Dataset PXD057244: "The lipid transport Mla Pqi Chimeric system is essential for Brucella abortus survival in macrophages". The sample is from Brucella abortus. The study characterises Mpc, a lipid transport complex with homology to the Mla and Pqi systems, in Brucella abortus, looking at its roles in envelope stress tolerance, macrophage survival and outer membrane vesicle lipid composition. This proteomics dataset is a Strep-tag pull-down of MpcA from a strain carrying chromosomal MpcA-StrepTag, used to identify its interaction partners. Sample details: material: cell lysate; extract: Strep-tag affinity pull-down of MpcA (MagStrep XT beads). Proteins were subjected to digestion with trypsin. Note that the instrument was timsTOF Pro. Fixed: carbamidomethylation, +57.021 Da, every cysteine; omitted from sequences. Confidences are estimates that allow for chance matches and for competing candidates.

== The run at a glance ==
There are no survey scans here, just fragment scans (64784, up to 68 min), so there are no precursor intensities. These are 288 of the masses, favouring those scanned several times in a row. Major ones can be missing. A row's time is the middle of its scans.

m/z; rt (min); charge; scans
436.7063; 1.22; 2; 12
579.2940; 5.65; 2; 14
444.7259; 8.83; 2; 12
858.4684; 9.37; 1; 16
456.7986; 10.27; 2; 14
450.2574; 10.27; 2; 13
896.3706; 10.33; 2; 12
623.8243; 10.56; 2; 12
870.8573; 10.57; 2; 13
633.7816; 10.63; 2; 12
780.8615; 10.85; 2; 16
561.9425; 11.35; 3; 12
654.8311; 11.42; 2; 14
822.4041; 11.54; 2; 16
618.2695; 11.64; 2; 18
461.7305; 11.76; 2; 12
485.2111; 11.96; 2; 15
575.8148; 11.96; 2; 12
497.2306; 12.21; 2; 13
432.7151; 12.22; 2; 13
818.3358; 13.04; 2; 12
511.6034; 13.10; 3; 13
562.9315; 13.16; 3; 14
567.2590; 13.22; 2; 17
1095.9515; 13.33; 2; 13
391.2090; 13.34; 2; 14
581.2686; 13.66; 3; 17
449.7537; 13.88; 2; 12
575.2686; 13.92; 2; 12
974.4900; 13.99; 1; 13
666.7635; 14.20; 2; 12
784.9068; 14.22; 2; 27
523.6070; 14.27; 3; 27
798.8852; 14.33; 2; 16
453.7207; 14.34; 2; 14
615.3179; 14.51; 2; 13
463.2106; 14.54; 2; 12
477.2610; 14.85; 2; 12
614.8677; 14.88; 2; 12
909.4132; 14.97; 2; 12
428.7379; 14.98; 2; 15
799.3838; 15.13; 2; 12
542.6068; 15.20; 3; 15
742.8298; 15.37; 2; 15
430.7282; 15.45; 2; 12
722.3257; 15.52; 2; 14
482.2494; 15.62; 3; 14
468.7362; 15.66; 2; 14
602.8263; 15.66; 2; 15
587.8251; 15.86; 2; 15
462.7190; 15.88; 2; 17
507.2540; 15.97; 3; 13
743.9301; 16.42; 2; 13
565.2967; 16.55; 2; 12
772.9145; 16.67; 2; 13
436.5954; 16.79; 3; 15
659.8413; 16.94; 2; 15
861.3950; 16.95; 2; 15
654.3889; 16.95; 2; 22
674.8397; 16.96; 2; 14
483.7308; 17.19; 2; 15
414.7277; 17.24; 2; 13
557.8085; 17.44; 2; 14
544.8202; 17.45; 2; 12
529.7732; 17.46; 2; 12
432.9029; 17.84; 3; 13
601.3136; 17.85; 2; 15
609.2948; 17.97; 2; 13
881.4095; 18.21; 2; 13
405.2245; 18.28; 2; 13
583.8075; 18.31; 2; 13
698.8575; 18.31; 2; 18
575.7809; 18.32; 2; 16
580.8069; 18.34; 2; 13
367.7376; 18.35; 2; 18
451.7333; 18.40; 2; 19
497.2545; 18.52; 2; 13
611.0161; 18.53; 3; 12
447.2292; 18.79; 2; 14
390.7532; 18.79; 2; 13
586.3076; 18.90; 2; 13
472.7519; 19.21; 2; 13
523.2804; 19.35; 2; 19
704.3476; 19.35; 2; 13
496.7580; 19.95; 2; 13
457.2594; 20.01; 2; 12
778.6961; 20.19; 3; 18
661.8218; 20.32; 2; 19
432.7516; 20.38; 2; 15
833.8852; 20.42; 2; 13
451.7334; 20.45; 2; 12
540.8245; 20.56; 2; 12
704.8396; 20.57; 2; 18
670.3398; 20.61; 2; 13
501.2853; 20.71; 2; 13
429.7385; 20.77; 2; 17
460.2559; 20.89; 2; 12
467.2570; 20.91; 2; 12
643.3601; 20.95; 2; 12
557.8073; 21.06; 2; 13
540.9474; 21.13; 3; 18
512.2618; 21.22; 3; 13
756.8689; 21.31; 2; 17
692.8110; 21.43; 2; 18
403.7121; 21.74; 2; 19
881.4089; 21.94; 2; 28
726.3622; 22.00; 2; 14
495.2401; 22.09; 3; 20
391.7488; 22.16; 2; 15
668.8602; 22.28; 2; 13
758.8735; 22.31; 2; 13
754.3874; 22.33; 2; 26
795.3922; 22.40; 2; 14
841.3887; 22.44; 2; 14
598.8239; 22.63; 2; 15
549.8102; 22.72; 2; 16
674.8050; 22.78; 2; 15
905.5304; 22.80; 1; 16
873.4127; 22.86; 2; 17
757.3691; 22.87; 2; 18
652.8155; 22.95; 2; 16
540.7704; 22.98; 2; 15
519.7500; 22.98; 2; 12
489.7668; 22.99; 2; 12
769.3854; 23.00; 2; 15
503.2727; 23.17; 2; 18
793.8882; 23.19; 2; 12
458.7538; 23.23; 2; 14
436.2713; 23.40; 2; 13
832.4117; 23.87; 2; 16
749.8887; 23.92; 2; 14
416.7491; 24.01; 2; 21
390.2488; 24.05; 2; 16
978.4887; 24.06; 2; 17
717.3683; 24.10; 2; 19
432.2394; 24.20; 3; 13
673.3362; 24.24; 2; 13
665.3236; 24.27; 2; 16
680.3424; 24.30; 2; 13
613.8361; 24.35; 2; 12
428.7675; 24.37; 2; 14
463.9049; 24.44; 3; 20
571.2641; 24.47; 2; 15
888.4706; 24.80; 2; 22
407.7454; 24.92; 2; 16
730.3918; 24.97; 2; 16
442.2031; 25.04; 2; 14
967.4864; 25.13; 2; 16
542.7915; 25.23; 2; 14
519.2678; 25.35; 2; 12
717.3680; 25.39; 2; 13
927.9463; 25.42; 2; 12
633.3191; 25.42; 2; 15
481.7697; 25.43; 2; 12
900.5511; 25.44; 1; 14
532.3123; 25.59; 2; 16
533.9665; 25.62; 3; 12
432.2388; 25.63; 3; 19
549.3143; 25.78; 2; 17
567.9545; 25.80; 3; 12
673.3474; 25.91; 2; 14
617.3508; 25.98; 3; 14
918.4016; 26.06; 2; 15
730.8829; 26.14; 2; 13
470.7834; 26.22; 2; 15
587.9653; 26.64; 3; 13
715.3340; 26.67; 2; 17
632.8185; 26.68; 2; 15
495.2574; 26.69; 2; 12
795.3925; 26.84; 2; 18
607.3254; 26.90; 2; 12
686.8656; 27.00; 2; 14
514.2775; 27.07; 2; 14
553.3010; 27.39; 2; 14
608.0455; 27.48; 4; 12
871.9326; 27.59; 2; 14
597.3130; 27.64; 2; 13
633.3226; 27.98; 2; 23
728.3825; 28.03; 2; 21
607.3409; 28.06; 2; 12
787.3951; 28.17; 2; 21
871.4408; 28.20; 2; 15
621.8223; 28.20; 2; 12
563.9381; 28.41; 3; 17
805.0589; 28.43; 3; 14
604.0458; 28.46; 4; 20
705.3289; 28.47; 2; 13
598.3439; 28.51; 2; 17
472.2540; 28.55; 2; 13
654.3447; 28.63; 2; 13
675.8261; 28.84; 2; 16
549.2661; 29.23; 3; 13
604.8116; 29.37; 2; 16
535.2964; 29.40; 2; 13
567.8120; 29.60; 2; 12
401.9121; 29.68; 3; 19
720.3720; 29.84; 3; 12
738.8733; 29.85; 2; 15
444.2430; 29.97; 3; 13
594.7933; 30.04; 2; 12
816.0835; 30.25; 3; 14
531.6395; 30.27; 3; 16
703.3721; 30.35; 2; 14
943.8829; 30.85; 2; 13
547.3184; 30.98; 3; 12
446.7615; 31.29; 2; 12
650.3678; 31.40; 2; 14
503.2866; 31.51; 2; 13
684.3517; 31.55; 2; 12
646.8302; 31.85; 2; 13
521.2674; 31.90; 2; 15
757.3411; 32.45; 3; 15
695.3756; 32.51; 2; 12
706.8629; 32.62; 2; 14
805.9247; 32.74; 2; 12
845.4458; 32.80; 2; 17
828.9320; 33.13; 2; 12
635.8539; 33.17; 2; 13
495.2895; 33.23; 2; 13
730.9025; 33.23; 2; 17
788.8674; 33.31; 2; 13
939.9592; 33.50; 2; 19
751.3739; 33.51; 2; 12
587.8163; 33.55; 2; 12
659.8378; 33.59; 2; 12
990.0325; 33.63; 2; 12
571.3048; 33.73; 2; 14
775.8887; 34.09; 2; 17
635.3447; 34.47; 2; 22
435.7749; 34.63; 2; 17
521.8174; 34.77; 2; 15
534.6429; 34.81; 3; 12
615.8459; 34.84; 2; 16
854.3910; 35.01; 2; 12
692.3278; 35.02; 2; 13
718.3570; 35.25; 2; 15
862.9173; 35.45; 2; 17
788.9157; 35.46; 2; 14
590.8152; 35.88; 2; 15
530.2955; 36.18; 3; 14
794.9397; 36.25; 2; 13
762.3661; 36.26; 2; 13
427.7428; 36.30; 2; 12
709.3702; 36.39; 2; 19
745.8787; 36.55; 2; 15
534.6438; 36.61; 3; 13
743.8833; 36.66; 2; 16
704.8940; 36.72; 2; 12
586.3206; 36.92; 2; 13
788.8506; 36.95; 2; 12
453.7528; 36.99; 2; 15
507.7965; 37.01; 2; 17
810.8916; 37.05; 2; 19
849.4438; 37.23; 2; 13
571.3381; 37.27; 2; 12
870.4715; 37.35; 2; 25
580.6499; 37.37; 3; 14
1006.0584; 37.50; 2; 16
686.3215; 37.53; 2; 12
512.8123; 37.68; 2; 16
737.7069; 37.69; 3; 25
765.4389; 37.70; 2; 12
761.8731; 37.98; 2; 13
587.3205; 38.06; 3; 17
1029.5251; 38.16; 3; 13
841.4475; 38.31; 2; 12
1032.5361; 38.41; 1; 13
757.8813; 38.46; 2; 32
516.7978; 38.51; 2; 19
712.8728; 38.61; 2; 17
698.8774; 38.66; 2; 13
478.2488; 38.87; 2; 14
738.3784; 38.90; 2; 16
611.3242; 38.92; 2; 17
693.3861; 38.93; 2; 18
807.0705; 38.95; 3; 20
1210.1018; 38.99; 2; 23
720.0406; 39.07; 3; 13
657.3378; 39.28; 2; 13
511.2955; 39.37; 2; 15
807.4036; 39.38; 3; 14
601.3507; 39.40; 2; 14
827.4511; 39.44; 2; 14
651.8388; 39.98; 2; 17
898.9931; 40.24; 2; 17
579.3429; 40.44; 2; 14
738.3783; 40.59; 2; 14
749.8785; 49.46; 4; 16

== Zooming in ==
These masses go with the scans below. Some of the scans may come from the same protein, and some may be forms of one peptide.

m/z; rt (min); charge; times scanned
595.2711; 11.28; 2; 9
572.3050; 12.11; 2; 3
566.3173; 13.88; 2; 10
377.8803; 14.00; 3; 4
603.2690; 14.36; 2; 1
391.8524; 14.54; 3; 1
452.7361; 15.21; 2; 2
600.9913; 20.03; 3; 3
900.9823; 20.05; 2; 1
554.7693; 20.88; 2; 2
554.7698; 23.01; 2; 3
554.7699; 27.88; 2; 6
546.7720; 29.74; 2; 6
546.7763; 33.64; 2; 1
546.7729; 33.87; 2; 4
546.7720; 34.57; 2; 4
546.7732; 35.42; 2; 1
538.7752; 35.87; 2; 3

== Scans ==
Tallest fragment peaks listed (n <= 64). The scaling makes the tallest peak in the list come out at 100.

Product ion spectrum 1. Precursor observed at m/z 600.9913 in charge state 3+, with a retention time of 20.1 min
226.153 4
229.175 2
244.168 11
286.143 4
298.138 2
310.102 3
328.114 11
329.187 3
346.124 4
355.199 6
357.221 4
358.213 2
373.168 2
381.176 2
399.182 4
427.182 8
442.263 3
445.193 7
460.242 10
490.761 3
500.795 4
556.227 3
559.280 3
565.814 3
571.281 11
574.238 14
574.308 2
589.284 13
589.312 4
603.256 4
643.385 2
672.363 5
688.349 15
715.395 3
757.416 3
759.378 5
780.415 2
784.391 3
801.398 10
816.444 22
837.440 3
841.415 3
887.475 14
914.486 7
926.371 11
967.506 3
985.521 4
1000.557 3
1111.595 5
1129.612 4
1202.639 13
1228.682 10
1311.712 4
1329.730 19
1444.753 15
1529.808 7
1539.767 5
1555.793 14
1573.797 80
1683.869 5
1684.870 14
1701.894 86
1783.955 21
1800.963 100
Peptide matches: {"VKEDTVEIAKVESEPK": "high, 99%"}
Protein: Translation initiation factor IF-3 (infC, P0A3L0)
Peak annotations:
m/z 244.17: y2
m/z 286.14: y5-H2O^2
m/z 328.11: internal EDT-H2O
m/z 346.12: internal EDT
m/z 355.20: y3-H2O
m/z 445.19: internal EDTV
m/z 460.24: y4
m/z 500.80: y9^2
m/z 571.28: y5-H2O
m/z 589.28: y5
m/z 672.36: b6
m/z 688.35: y6
m/z 801.40: b7
m/z 816.44: y7
m/z 887.48: y8
m/z 914.49: b8
m/z 967.51: b9-H2O
m/z 985.52: b9
m/z 1000.56: y9
m/z 1111.60: y10-H2O
m/z 1129.61: y10
m/z 1228.68: y11
m/z 1311.71: y12-H2O
m/z 1329.73: y12
m/z 1444.75: y13
m/z 1555.79: y14-H2O
m/z 1573.80: y14
m/z 1683.87: y15-H2O
m/z 1684.87: y15-NH3
m/z 1701.89: y15
m/z 1800.96: prec

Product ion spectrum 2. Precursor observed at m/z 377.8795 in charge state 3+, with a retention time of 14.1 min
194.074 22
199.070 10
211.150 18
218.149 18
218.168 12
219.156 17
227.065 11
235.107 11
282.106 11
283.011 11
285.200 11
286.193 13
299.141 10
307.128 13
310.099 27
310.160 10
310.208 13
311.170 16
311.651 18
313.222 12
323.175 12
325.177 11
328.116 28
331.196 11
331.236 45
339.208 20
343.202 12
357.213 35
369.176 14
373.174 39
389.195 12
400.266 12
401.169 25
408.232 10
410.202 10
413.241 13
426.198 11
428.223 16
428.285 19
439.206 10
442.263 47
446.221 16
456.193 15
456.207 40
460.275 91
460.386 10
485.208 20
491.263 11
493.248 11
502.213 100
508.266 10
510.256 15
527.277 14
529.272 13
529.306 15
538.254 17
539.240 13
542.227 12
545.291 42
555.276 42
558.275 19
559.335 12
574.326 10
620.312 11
Peptide matches: {"VKEDTVEIAK": "high, 98%"}
Protein: Translation initiation factor IF-3 (infC, P0A3L0)
Peak annotations:
m/z 218.15: y2
m/z 313.22: y3-H2O
m/z 331.24: y3
m/z 339.21: b3-H2O
m/z 357.21: b3
m/z 413.24: internal VEIA
m/z 442.26: y4-H2O
m/z 460.28: y4
m/z 508.27: y9-NH3^2
m/z 555.28: b5-H2O
m/z 559.34: y5

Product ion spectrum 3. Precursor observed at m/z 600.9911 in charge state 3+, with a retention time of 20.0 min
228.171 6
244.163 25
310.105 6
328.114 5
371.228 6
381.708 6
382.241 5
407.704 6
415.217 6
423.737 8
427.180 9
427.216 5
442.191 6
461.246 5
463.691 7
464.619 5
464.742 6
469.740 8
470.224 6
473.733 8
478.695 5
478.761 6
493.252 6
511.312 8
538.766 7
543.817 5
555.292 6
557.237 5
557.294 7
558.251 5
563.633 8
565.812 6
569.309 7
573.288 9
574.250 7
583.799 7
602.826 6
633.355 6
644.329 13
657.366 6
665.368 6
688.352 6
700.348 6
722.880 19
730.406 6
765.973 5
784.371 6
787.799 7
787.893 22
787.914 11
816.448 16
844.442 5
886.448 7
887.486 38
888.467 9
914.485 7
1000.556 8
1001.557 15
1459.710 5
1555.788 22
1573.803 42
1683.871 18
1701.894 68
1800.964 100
Same precursor as scan 1 and at about the same time. The peaks in common include that scan's b8, y2, y6, y7, y8, y14 and y15.
Peptide matches: {"VKEDTVEIAKVESEPK": "high, 99%"}
Protein: Translation initiation factor IF-3 (infC, P0A3L0)
Peak annotations:
m/z 228.17: b2
m/z 244.16: y2
m/z 573.29: b5
m/z 665.37: y12^2
m/z 688.35: y6
m/z 722.88: y13^2
m/z 784.37: b7-NH3
m/z 816.45: y7
m/z 887.49: y8
m/z 914.49: b8
m/z 1555.79: y14-H2O
m/z 1573.80: y14
m/z 1683.87: y15-H2O
m/z 1701.89: y15
m/z 1800.96: prec

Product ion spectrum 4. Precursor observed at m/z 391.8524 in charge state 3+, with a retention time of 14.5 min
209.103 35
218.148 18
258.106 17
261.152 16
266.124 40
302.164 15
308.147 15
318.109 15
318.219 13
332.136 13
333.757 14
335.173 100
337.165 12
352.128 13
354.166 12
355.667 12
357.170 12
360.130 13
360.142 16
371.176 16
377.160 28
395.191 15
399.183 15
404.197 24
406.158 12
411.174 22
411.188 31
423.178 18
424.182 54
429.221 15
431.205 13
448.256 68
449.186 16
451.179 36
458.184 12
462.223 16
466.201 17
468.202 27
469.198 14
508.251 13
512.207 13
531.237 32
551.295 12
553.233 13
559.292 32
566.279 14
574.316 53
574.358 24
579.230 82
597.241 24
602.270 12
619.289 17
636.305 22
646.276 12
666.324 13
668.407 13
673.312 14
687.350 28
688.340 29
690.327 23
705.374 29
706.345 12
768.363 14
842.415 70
Peptide matches: {"EMAHQELGMK": "fairly high, 90%"}
Protein: Translation initiation factor IF-3 (infC, P0A3L0)
Peak annotations:
m/z 335.17: y3
m/z 411.19: b7-H2O^2
m/z 448.26: y4
m/z 451.18: b4-H2O
m/z 466.20: internal AHQE
m/z 468.20: internal MAHQ
m/z 508.25: internal HQEL
m/z 559.29: y5-H2O
m/z 579.23: b5-H2O
m/z 597.24: b5
m/z 687.35: y6-H2O
m/z 688.34: y6-NH3
m/z 842.42: y7

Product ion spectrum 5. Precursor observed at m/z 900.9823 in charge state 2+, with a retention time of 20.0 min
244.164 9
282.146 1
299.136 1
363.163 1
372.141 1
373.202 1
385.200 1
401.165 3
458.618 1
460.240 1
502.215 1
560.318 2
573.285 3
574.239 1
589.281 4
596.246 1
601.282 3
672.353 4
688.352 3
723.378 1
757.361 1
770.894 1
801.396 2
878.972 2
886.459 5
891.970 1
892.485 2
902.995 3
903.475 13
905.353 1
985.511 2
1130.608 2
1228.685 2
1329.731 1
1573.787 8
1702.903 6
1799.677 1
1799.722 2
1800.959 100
Same neutral mass as scan 3, in a different charge state and at about the same time. Recurring here: that scan's b5, y2, y6 and y14.
Peptide matches: {"VKEDTVEIAKVESEPK": "high, 99%"}
Protein: Translation initiation factor IF-3 (infC, P0A3L0)
Peak annotations:
m/z 244.16: y2
m/z 373.20: y3
m/z 460.24: y4
m/z 573.29: b5
m/z 589.28: y5
m/z 672.35: b6
m/z 688.35: y6
m/z 770.89: b14-NH3^2
m/z 801.40: b7
m/z 891.97: prec-H2O^2
m/z 892.49: prec-NH3^2
m/z 985.51: b9
m/z 1228.69: y11
m/z 1329.73: y12
m/z 1573.79: y14
m/z 1800.96: prec

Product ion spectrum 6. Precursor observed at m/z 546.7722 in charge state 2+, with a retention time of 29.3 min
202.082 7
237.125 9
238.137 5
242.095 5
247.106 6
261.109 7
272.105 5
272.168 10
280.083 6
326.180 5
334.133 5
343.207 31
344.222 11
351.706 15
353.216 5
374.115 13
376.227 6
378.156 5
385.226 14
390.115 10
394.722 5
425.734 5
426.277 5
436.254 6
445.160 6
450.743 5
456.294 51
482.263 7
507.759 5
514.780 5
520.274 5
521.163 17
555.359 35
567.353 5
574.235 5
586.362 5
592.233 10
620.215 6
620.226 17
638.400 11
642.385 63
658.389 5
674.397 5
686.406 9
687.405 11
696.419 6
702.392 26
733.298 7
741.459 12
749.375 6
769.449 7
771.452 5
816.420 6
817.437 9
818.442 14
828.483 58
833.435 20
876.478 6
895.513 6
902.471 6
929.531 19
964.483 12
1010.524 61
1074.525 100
Peptide matches: {"QMMM[+15.9949]VLAPR": "fairly high, 95%"}
Protein: Translation initiation factor IF-3 (infC, P0A3L0)
Peak annotations:
m/z 242.10: b2-H2O
m/z 272.17: y2
m/z 326.18: y3-NH3
m/z 343.21: y3
m/z 351.71: y6^2
m/z 374.12: b3-NH3
m/z 456.29: y4
m/z 521.16: b4-NH3
m/z 555.36: y5
m/z 620.23: b5-NH3
m/z 638.40: y6-CH4SO
m/z 702.39: y6
m/z 733.30: b6-NH3
m/z 816.42: y7-NH3
m/z 833.44: y7
m/z 964.48: y8

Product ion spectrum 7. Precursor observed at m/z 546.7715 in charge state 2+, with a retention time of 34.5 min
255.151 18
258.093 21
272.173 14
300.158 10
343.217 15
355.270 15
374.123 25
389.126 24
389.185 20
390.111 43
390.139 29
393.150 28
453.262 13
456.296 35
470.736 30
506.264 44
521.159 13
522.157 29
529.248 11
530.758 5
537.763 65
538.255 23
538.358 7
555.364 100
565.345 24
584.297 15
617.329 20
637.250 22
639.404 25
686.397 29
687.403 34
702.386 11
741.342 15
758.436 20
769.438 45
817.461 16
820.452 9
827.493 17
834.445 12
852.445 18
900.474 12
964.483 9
The same precursor as scan 6, but 5 min later. A modification may sit on another residue here, which would move the fragments between the two sites. Recurring here: scan 6's y2, y4, y5 and y8.
Peptide matches: {"QM[+15.9949]MMVLAPR": "fairly high, 95%", "QMM[+15.9949]MVLAPR": "very low, 5%"}
The doubt is over which residue is modified.
Protein: Translation initiation factor IF-3 (infC, P0A3L0)
Peak annotations for the leading candidate:
m/z 258.09: b2-H2O
m/z 272.17: y2
m/z 456.30: y4
m/z 521.16: b4-NH3
m/z 537.76: prec-H2O^2
m/z 538.26: prec-NH3^2
m/z 555.36: y5
m/z 637.25: b5
m/z 964.48: y8

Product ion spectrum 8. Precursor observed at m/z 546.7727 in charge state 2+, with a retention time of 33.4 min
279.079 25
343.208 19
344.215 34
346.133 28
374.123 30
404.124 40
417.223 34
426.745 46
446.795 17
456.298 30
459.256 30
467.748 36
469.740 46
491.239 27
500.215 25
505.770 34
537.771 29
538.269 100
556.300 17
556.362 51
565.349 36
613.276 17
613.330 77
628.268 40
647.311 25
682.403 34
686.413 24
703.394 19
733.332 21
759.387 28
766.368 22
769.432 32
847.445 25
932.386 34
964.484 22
The same precursor as scan 6, but 4 min later. A modification may sit on another residue here, which would move the fragments between the two sites. Shared peaks include that scan's y3, y4 and y8.
Peptide matches: {"QMM[+15.9949]MVLAPR": "low, 50%", "QMMM[+15.9949]VLAPR": "very low, 35%", "none of these": "very low, 15%"}
The doubt is over which residue is modified.
Protein: Translation initiation factor IF-3 (infC, P0A3L0)
Peak annotations for the leading candidate:
m/z 343.21: y3
m/z 417.22: y7^2
m/z 456.30: y4
m/z 537.77: prec-H2O^2
m/z 538.27: prec-NH3^2
m/z 686.41: y6
m/z 964.48: y8

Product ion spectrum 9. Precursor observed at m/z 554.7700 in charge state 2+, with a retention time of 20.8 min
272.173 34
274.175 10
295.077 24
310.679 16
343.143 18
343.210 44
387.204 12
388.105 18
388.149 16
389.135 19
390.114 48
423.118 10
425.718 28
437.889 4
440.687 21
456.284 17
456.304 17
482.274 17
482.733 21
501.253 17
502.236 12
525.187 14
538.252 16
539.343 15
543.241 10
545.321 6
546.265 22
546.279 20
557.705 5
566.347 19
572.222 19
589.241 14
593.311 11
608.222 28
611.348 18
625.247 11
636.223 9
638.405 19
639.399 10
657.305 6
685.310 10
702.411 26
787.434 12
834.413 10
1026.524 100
Relative to scan 6, the neutral mass is about 16.00 Da heavier. The peaks in common include that scan's y2, y3 and y4.
Peptide matches: {"QMM[+15.9949]M[+15.9949]VLAPR": "medium, 80%", "QM[+15.9949]MM[+15.9949]VLAPR": "very low, 10%"}
The doubt is over which residue is modified.
Protein: Translation initiation factor IF-3 (infC, P0A3L0)
Peak annotations for the leading candidate:
m/z 272.17: y2
m/z 343.14: b3-CH4SO
m/z 343.21: y3
m/z 389.14: b3-H2O
m/z 390.11: b3-NH3
m/z 456.28: y4
m/z 525.19: internal MM[+15.9949]M[+15.9949]V
m/z 546.27: prec-NH3^2
m/z 636.22: b5-NH3

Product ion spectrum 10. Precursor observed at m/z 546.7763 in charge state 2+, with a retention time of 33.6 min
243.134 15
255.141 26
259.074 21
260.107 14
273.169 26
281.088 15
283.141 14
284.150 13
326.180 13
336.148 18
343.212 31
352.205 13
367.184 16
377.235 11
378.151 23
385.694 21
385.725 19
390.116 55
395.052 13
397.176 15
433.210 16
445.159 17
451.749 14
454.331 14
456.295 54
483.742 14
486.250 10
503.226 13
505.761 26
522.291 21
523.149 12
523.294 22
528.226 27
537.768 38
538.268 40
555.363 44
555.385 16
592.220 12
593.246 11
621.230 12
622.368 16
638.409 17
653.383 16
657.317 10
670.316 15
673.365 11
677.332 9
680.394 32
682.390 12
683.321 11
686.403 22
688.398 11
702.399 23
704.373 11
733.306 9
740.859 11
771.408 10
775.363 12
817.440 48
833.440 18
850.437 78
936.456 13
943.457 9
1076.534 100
Same precursor as scan 6, but 4 min later. A modification may sit on another residue here, which would move the fragments between the two sites. Recurring here: that scan's y3, y4 and y5.
Peptide matches: {"QM[+15.9949]MMVLAPR": "low, 55%", "QMM[+15.9949]MVLAPR": "very low, 30%", "none of these": "very low, 15%"}
The doubt is over which residue is modified.
Protein: Translation initiation factor IF-3 (infC, P0A3L0)
Peak annotations for the leading candidate:
m/z 259.07: b2-NH3
m/z 326.18: y3-NH3
m/z 343.21: y3
m/z 390.12: b3-NH3
m/z 456.30: y4
m/z 537.77: prec-H2O^2
m/z 538.27: prec-H2O^2 isotope
m/z 555.36: y5
m/z 686.40: y6
m/z 733.31: b6-NH3
m/z 817.44: y7

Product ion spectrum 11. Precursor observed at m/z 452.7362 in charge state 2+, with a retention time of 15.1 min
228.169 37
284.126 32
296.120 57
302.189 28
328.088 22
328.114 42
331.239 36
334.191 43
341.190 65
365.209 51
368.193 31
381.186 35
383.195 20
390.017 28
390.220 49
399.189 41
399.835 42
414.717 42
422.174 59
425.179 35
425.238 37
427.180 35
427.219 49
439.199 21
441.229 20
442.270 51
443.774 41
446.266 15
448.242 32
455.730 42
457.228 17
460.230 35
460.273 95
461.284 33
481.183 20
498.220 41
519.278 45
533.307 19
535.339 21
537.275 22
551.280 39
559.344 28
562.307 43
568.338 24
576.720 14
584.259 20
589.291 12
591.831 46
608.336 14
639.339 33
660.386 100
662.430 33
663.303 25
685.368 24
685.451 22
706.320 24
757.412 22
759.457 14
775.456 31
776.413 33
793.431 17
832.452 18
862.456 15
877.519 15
Relative to scan 2, this peptide measures about 227.16 Da lighter. Recurring here: scan 2's y3, y4 and y5.
Peptide matches: {"EDTVEIAK": "high, 98%"}
Protein: Translation initiation factor IF-3 (infC, P0A3L0)
Peak annotations:
m/z 328.11: b3-H2O
m/z 331.24: y3
m/z 427.18: b4-H2O
m/z 442.27: y4-H2O
m/z 460.27: y4
m/z 559.34: y5
m/z 660.39: y6
m/z 757.41: y7-H2O

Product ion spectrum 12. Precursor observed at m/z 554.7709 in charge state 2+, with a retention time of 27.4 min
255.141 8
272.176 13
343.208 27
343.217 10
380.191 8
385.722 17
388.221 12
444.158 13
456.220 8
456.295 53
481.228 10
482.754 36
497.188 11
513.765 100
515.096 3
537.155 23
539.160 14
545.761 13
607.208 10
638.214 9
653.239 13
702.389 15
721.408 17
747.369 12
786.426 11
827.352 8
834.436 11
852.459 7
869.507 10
Against scan 6, the neutral mass is about 16.00 Da heavier. Recurring here: that scan's y2, y3, y4 and y6.
Peptide matches: {"QMM[+15.9949]M[+15.9949]VLAPR": "medium, 75%", "QM[+15.9949]MM[+15.9949]VLAPR": "very low, 20%"}
The doubt is over which residue is modified.
Protein: Translation initiation factor IF-3 (infC, P0A3L0)
Peak annotations for the leading candidate:
m/z 255.14: y2-NH3
m/z 272.18: y2
m/z 343.21: y3
m/z 456.30: y4
m/z 537.16: b4-NH3
m/z 545.76: prec-H2O^2
m/z 653.24: b5
m/z 702.39: y6

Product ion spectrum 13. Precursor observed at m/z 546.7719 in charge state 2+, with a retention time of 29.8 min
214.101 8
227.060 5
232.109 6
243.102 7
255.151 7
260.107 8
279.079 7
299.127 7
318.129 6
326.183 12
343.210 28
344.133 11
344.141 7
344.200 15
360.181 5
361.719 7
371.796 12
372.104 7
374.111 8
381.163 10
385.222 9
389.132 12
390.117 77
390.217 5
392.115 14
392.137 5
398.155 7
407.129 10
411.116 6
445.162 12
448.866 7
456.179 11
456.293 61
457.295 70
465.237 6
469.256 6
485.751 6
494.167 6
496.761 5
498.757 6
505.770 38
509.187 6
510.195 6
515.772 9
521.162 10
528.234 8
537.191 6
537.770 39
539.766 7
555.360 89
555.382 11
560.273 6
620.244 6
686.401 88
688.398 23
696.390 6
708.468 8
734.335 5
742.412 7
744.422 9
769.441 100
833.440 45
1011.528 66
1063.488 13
Same precursor as scan 6 and at about the same time. A modification may sit on another residue here, which would move the fragments between the two sites. The peaks in common include that scan's y3, y4, y5 and y7.
Peptide matches: {"QMM[+15.9949]MVLAPR": "high, 99%"}
Protein: Translation initiation factor IF-3 (infC, P0A3L0)
Peak annotations:
m/z 232.11: a2
m/z 260.11: b2
m/z 326.18: y3-NH3
m/z 343.21: y3
m/z 344.20: internal MVL
m/z 389.13: b3-H2O
m/z 390.12: b3-NH3
m/z 456.29: y4
m/z 521.16: b4-NH3
m/z 537.77: prec-H2O^2
m/z 555.36: y5
m/z 686.40: y6
m/z 769.44: y7-CH4SO
m/z 833.44: y7

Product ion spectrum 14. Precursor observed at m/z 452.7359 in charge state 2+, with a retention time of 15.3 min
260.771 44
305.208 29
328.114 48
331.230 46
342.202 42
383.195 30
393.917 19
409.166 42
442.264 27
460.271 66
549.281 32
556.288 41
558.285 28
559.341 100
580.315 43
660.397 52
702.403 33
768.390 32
Same precursor as scan 11 and at about the same time. Recurring here: that scan's y3, y4, y5 and y6.
Peptide matches: {"EDTVEIAK": "high, 99%"}
Protein: Translation initiation factor IF-3 (infC, P0A3L0)
Peak annotations:
m/z 328.11: b3-H2O
m/z 331.23: y3
m/z 342.20: internal VEI
m/z 442.26: y4-H2O
m/z 460.27: y4
m/z 559.34: y5
m/z 660.40: y6

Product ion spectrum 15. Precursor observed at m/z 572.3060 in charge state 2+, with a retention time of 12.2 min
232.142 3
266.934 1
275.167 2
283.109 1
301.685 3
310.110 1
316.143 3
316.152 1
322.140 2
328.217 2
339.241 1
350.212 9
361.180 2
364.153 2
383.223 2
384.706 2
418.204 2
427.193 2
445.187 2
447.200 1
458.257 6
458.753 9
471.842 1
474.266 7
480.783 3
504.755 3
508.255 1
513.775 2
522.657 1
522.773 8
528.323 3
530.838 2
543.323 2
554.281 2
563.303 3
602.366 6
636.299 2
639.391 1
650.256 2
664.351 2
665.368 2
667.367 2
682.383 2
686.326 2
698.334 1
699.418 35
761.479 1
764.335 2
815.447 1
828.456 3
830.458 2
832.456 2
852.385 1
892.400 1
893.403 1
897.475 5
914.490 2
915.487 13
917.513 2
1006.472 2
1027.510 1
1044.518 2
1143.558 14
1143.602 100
Peptide matches: {"VESEPKLEGR": "high, 99%"}
Protein: Translation initiation factor IF-3 (infC, P0A3L0)
Peak annotations:
m/z 232.14: y2
m/z 301.69: y5^2
m/z 316.15: b3
m/z 339.24: internal PKL
m/z 350.21: y6^2
m/z 361.18: y3
m/z 445.19: b4
m/z 458.26: y8^2
m/z 474.27: y4
m/z 522.77: y9^2
m/z 563.30: prec-H2O^2
m/z 602.37: y5
m/z 682.38: y6-NH3
m/z 699.42: y6
m/z 828.46: y7
m/z 897.48: y8-H2O
m/z 915.49: y8
m/z 1027.51: y9-NH3
m/z 1044.52: y9
m/z 1143.60: prec

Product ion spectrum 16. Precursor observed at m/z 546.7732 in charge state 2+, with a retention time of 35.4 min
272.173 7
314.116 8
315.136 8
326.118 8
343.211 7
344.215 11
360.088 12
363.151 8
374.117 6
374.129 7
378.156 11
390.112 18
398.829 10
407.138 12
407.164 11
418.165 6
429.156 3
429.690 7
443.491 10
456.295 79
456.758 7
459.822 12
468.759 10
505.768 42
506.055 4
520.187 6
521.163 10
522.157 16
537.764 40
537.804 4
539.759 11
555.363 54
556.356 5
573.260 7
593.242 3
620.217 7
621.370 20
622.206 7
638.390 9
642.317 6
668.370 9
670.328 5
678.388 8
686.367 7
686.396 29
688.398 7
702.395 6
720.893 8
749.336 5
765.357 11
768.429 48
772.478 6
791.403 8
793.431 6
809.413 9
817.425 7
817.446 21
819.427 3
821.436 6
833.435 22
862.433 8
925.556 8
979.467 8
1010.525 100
Same precursor as scan 6, but 6 min later. A modification may sit on another residue here, which would move the fragments between the two sites. The peaks in common include that scan's y2, y3, y4, y5 and y7.
Peptide matches: {"QMM[+15.9949]MVLAPR": "medium, 65%", "QM[+15.9949]MMVLAPR": "very low, 35%"}
The doubt is over which residue is modified.
Protein: Translation initiation factor IF-3 (infC, P0A3L0)
Peak annotations for the leading candidate:
m/z 272.17: y2
m/z 343.21: y3
m/z 378.16: internal M[+15.9949]MV
m/z 390.11: b3-NH3
m/z 407.14: b3
m/z 456.30: y4
m/z 521.16: b4-NH3
m/z 537.76: prec-H2O^2
m/z 555.36: y5
m/z 620.22: b5-NH3
m/z 686.40: y6
m/z 833.44: y7

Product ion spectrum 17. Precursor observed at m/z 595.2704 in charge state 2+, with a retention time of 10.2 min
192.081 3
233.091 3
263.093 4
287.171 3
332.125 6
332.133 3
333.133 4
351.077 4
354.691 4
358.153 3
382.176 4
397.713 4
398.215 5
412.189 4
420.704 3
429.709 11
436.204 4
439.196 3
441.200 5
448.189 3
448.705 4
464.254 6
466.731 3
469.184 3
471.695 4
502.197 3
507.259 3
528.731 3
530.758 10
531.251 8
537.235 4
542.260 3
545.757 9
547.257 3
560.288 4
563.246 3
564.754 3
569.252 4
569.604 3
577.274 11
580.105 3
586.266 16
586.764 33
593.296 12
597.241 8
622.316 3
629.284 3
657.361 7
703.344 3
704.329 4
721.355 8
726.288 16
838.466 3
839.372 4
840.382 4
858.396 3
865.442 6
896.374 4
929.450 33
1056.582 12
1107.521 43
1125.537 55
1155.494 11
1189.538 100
Peptide matches: {"EMAHQELGM[+15.9949]K": "high, 99%"}
Protein: Translation initiation factor IF-3 (infC, P0A3L0)
Peak annotations:
m/z 233.09: a2
m/z 287.17: y3-CH4SO
m/z 332.13: b3
m/z 397.71: y7-CH4SO^2
m/z 420.70: y7-H2O^2
m/z 429.71: y7^2
m/z 448.71: b8^2
m/z 464.25: y4
m/z 469.18: b4
m/z 530.76: y9^2
m/z 569.25: a5
m/z 586.27: prec-H2O^2
m/z 586.76: prec-NH3^2
m/z 593.30: y5
m/z 597.24: b5
m/z 657.36: y6-CH4SO
m/z 703.34: y6-H2O
m/z 704.33: y6-NH3
m/z 721.36: y6
m/z 726.29: b6
m/z 839.37: b7
m/z 929.45: y8
m/z 1189.54: prec

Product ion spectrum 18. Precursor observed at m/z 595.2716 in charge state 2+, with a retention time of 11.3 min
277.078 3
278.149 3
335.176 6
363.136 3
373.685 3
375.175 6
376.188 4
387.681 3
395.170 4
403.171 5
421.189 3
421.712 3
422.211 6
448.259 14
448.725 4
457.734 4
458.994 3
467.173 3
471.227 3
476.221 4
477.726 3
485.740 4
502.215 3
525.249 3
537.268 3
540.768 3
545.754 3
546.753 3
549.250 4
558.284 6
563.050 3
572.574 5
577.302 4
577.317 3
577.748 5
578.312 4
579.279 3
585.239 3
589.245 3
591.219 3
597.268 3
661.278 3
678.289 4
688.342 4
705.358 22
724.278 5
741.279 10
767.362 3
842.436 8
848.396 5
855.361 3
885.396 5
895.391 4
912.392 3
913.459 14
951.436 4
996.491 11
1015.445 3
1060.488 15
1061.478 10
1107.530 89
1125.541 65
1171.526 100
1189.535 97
Peptide matches: {"EM[+15.9949]AHQELGMK": "high, 99%"}
Protein: Translation initiation factor IF-3 (infC, P0A3L0)
Peak annotations:
m/z 278.15: y2
m/z 335.18: y3
m/z 363.14: b6-NH3^2
m/z 421.71: y7^2
m/z 448.26: y4
m/z 448.73: y8-NH3^2
m/z 467.17: b4-H2O
m/z 577.30: y5
m/z 688.34: y6-NH3
m/z 705.36: y6
m/z 724.28: b6-H2O
m/z 855.36: b7
m/z 912.39: b8
m/z 913.46: y8
m/z 996.49: y9-CH4SO
m/z 1060.49: y9
m/z 1189.54: prec

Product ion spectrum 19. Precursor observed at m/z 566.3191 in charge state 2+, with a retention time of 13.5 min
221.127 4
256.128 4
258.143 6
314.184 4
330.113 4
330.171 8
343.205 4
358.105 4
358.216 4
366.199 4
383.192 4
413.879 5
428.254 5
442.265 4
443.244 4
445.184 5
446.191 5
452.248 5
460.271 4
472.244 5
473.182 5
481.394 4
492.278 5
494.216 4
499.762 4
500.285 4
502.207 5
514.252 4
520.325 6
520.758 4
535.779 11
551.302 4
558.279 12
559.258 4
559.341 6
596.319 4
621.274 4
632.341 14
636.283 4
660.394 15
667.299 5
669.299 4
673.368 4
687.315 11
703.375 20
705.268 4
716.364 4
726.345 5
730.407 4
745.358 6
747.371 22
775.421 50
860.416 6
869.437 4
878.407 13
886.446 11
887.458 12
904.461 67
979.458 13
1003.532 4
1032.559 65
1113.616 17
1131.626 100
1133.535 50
Relative to scan 11, the neutral mass is about 227.17 Da heavier. Recurring here: that scan's y4, y5 and y6.
Peptide matches: {"VKEDTVEIAK": "high, 99%"}
Protein: Translation initiation factor IF-3 (infC, P0A3L0)
Peak annotations:
m/z 442.27: y4-H2O
m/z 443.24: y4-NH3
m/z 460.27: y4
m/z 472.24: b4
m/z 559.34: y5
m/z 660.39: y6
m/z 775.42: y7
m/z 886.45: y8-H2O
m/z 904.46: y8
m/z 1032.56: y9
m/z 1131.63: prec
Probably mixed in: GPTMDMEKPK, 2+, precursor 567.27. Ions: b3 256.13, y5 632.34, y6 747.37, y7 878.41, y8 979.46

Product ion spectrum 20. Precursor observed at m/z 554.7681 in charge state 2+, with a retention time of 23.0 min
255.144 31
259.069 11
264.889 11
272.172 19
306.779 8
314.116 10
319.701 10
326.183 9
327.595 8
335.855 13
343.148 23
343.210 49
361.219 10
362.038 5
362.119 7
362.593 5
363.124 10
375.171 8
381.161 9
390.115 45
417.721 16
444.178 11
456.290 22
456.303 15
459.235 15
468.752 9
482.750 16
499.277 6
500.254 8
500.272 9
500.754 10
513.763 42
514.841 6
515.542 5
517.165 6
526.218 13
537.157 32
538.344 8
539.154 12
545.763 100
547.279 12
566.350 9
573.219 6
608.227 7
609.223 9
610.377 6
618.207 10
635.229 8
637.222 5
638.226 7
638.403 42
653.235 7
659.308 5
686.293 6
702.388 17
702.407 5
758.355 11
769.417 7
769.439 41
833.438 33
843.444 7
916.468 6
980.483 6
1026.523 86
Relative to scan 6, the neutral mass is about 15.99 Da heavier. The peaks in common include that scan's y2, y3, y4, y6 and y7. Moved by the same mass: scan 6's y8 to 980.48.
Peptide matches: {"QM[+15.9949]MM[+15.9949]VLAPR": "fairly high, 90%", "QMM[+15.9949]M[+15.9949]VLAPR": "very low, 10%"}
The doubt is over which residue is modified.
Protein: Translation initiation factor IF-3 (infC, P0A3L0)
Peak annotations for the leading candidate:
m/z 255.14: y2-NH3
m/z 272.17: y2
m/z 326.18: y3-NH3
m/z 343.21: y3
m/z 390.12: b3-NH3
m/z 456.29: y4
m/z 537.16: b4-NH3
m/z 538.34: y5-NH3
m/z 545.76: prec-H2O^2
m/z 635.23: b5-H2O
m/z 638.40: y6-CH4SO
m/z 653.24: b5
m/z 702.39: y6
m/z 769.44: y7-CH4SO
m/z 833.44: y7
m/z 980.48: y8

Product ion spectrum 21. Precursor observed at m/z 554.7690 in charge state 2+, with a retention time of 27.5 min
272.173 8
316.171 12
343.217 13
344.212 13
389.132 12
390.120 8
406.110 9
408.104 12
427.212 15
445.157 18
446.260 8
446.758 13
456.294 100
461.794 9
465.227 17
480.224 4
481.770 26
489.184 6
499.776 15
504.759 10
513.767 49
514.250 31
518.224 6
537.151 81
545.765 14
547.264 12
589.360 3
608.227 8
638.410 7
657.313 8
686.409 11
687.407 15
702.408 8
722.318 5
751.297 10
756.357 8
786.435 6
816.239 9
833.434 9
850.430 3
The same precursor as scan 20, but 4 min later. A modification may sit on another residue here, which would move the fragments between the two sites. Shared peaks include that scan's y2, y4 and y7.
Peptide matches: {"QM[+15.9949]M[+15.9949]MVLAPR": "low, 50%", "QM[+15.9949]MM[+15.9949]VLAPR": "very low, 35%", "QMM[+15.9949]M[+15.9949]VLAPR": "very low, 10%"}
The doubt is over which residue is modified.
Protein: Translation initiation factor IF-3 (infC, P0A3L0)
Peak annotations for the leading candidate:
m/z 272.17: y2
m/z 406.11: b3-NH3
m/z 456.29: y4
m/z 537.15: b4-NH3
m/z 545.77: prec-H2O^2
m/z 686.41: y6
m/z 833.43: y7

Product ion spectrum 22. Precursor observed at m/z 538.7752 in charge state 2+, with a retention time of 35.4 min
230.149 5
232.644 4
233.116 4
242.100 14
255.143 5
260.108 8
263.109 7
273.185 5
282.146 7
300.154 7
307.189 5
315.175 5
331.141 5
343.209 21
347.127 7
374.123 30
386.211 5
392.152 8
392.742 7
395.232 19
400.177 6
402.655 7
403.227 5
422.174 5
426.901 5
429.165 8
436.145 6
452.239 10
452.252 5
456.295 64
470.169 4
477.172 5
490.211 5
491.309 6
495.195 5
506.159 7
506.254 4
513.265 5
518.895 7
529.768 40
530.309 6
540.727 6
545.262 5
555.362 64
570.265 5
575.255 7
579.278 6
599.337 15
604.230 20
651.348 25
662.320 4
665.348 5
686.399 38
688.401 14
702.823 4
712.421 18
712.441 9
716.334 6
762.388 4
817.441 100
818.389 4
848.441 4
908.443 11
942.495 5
Relative to scan 13, this peptide measures about 15.99 Da lighter. The peaks in common include scan 13's b2, y3, y4, y5 and y6. Moved by the same mass: that scan's y7 to 817.44.
Peptide matches: {"QMMMVLAPR": "high, 99%"}
Protein: Translation initiation factor IF-3 (infC, P0A3L0)
Peak annotations:
m/z 242.10: b2-H2O
m/z 255.14: y2-NH3
m/z 260.11: b2
m/z 343.21: y3
m/z 374.12: b3-NH3
m/z 456.30: y4
m/z 529.77: prec-H2O^2
m/z 555.36: y5
m/z 604.23: b5-NH3
m/z 686.40: y6
m/z 716.33: b6-H2O
m/z 817.44: y7

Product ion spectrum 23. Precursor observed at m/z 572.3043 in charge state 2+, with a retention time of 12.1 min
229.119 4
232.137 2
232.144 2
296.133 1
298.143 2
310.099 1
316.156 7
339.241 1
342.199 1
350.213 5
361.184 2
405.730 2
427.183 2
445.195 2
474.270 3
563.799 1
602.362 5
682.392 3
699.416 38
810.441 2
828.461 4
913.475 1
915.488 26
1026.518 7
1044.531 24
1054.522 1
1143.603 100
Same precursor as scan 15 and at about the same time. Shared peaks include scan 15's y3, y4, y5, y6, y6^2, y7, y8 and y9.
Peptide matches: {"VESEPKLEGR": "high, 99%"}
Protein: Translation initiation factor IF-3 (infC, P0A3L0)
Peak annotations:
m/z 229.12: b2
m/z 232.14: y2
m/z 298.14: b3-H2O
m/z 316.16: b3
m/z 339.24: internal PKL
m/z 350.21: y6^2
m/z 361.18: y3
m/z 405.73: y7-H2O^2
m/z 427.18: b4-H2O
m/z 445.20: b4
m/z 474.27: y4
m/z 563.80: prec-NH3^2
m/z 602.36: y5
m/z 682.39: y6-NH3
m/z 699.42: y6
m/z 810.44: y7-H2O
m/z 828.46: y7
m/z 915.49: y8
m/z 1026.52: y9-H2O
m/z 1044.53: y9
m/z 1143.60: prec

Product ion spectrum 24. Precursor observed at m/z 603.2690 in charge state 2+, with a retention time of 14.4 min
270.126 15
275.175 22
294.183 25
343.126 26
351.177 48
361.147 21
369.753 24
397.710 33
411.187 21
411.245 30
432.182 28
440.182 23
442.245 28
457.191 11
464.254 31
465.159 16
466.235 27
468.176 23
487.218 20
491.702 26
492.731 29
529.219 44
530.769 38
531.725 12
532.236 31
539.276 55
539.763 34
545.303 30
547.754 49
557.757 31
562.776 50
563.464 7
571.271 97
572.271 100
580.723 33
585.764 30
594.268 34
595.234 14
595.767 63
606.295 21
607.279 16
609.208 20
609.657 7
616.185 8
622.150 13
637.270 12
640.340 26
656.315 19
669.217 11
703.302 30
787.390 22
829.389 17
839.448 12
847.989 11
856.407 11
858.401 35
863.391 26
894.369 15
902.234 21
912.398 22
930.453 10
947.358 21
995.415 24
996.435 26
Relative to scan 18, this peptide measures about 15.99 Da heavier. Recurring here: that scan's b8. Shifted by that mass: that scan's y3 to 351.18, y4 to 464.25.
Peptide matches: {"EM[+15.9949]AHQELGM[+15.9949]K": "fairly high, 90%"}
Protein: Translation initiation factor IF-3 (infC, P0A3L0)
Peak annotations:
m/z 351.18: y3
m/z 464.25: y4
m/z 571.27: prec-CH4SO^2
m/z 594.27: prec-H2O^2
m/z 595.23: b5-H2O
m/z 858.40: y7
m/z 894.37: b8-H2O
m/z 912.40: b8

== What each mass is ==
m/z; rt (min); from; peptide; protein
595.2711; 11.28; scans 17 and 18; EMAHQELGM[+15.9949]K; infC
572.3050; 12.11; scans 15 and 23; VESEPKLEGR; infC
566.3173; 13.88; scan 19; VKEDTVEIAK; infC
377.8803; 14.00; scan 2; VKEDTVEIAK; infC
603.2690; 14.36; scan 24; EM[+15.9949]AHQELGM[+15.9949]K; infC
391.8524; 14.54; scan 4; EMAHQELGMK; infC
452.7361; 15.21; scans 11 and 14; EDTVEIAK; infC
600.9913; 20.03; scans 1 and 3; VKEDTVEIAKVESEPK; infC
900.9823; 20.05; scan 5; VKEDTVEIAKVESEPK; infC
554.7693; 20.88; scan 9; QMM[+15.9949]M[+15.9949]VLAPR (site uncertain); infC
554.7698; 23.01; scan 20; QM[+15.9949]MM[+15.9949]VLAPR (site uncertain); infC
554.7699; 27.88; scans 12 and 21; QMM[+15.9949]M[+15.9949]VLAPR (site uncertain); infC
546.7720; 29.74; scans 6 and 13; QMM[+15.9949]MVLAPR; infC
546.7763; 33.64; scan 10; QM[+15.9949]MMVLAPR (site uncertain); infC
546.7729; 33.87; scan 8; QMM[+15.9949]MVLAPR (site uncertain); infC
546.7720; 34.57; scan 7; QM[+15.9949]MMVLAPR (site uncertain); infC
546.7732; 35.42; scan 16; QMM[+15.9949]MVLAPR (site uncertain); infC
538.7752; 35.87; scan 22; QMMMVLAPR; infC

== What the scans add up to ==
- Scans 1, 2, 3, 4, 5, 6, 7, 8, 9, 10, 11, 12, 13, 14, 15, 16, 17, 18, 19, 20, 21, 22, 23 and 24: 6 peptides of Translation initiation factor IF-3 (infC, P0A3L0). These scans cover residues 136-145 and 150-178 of its 178 residues.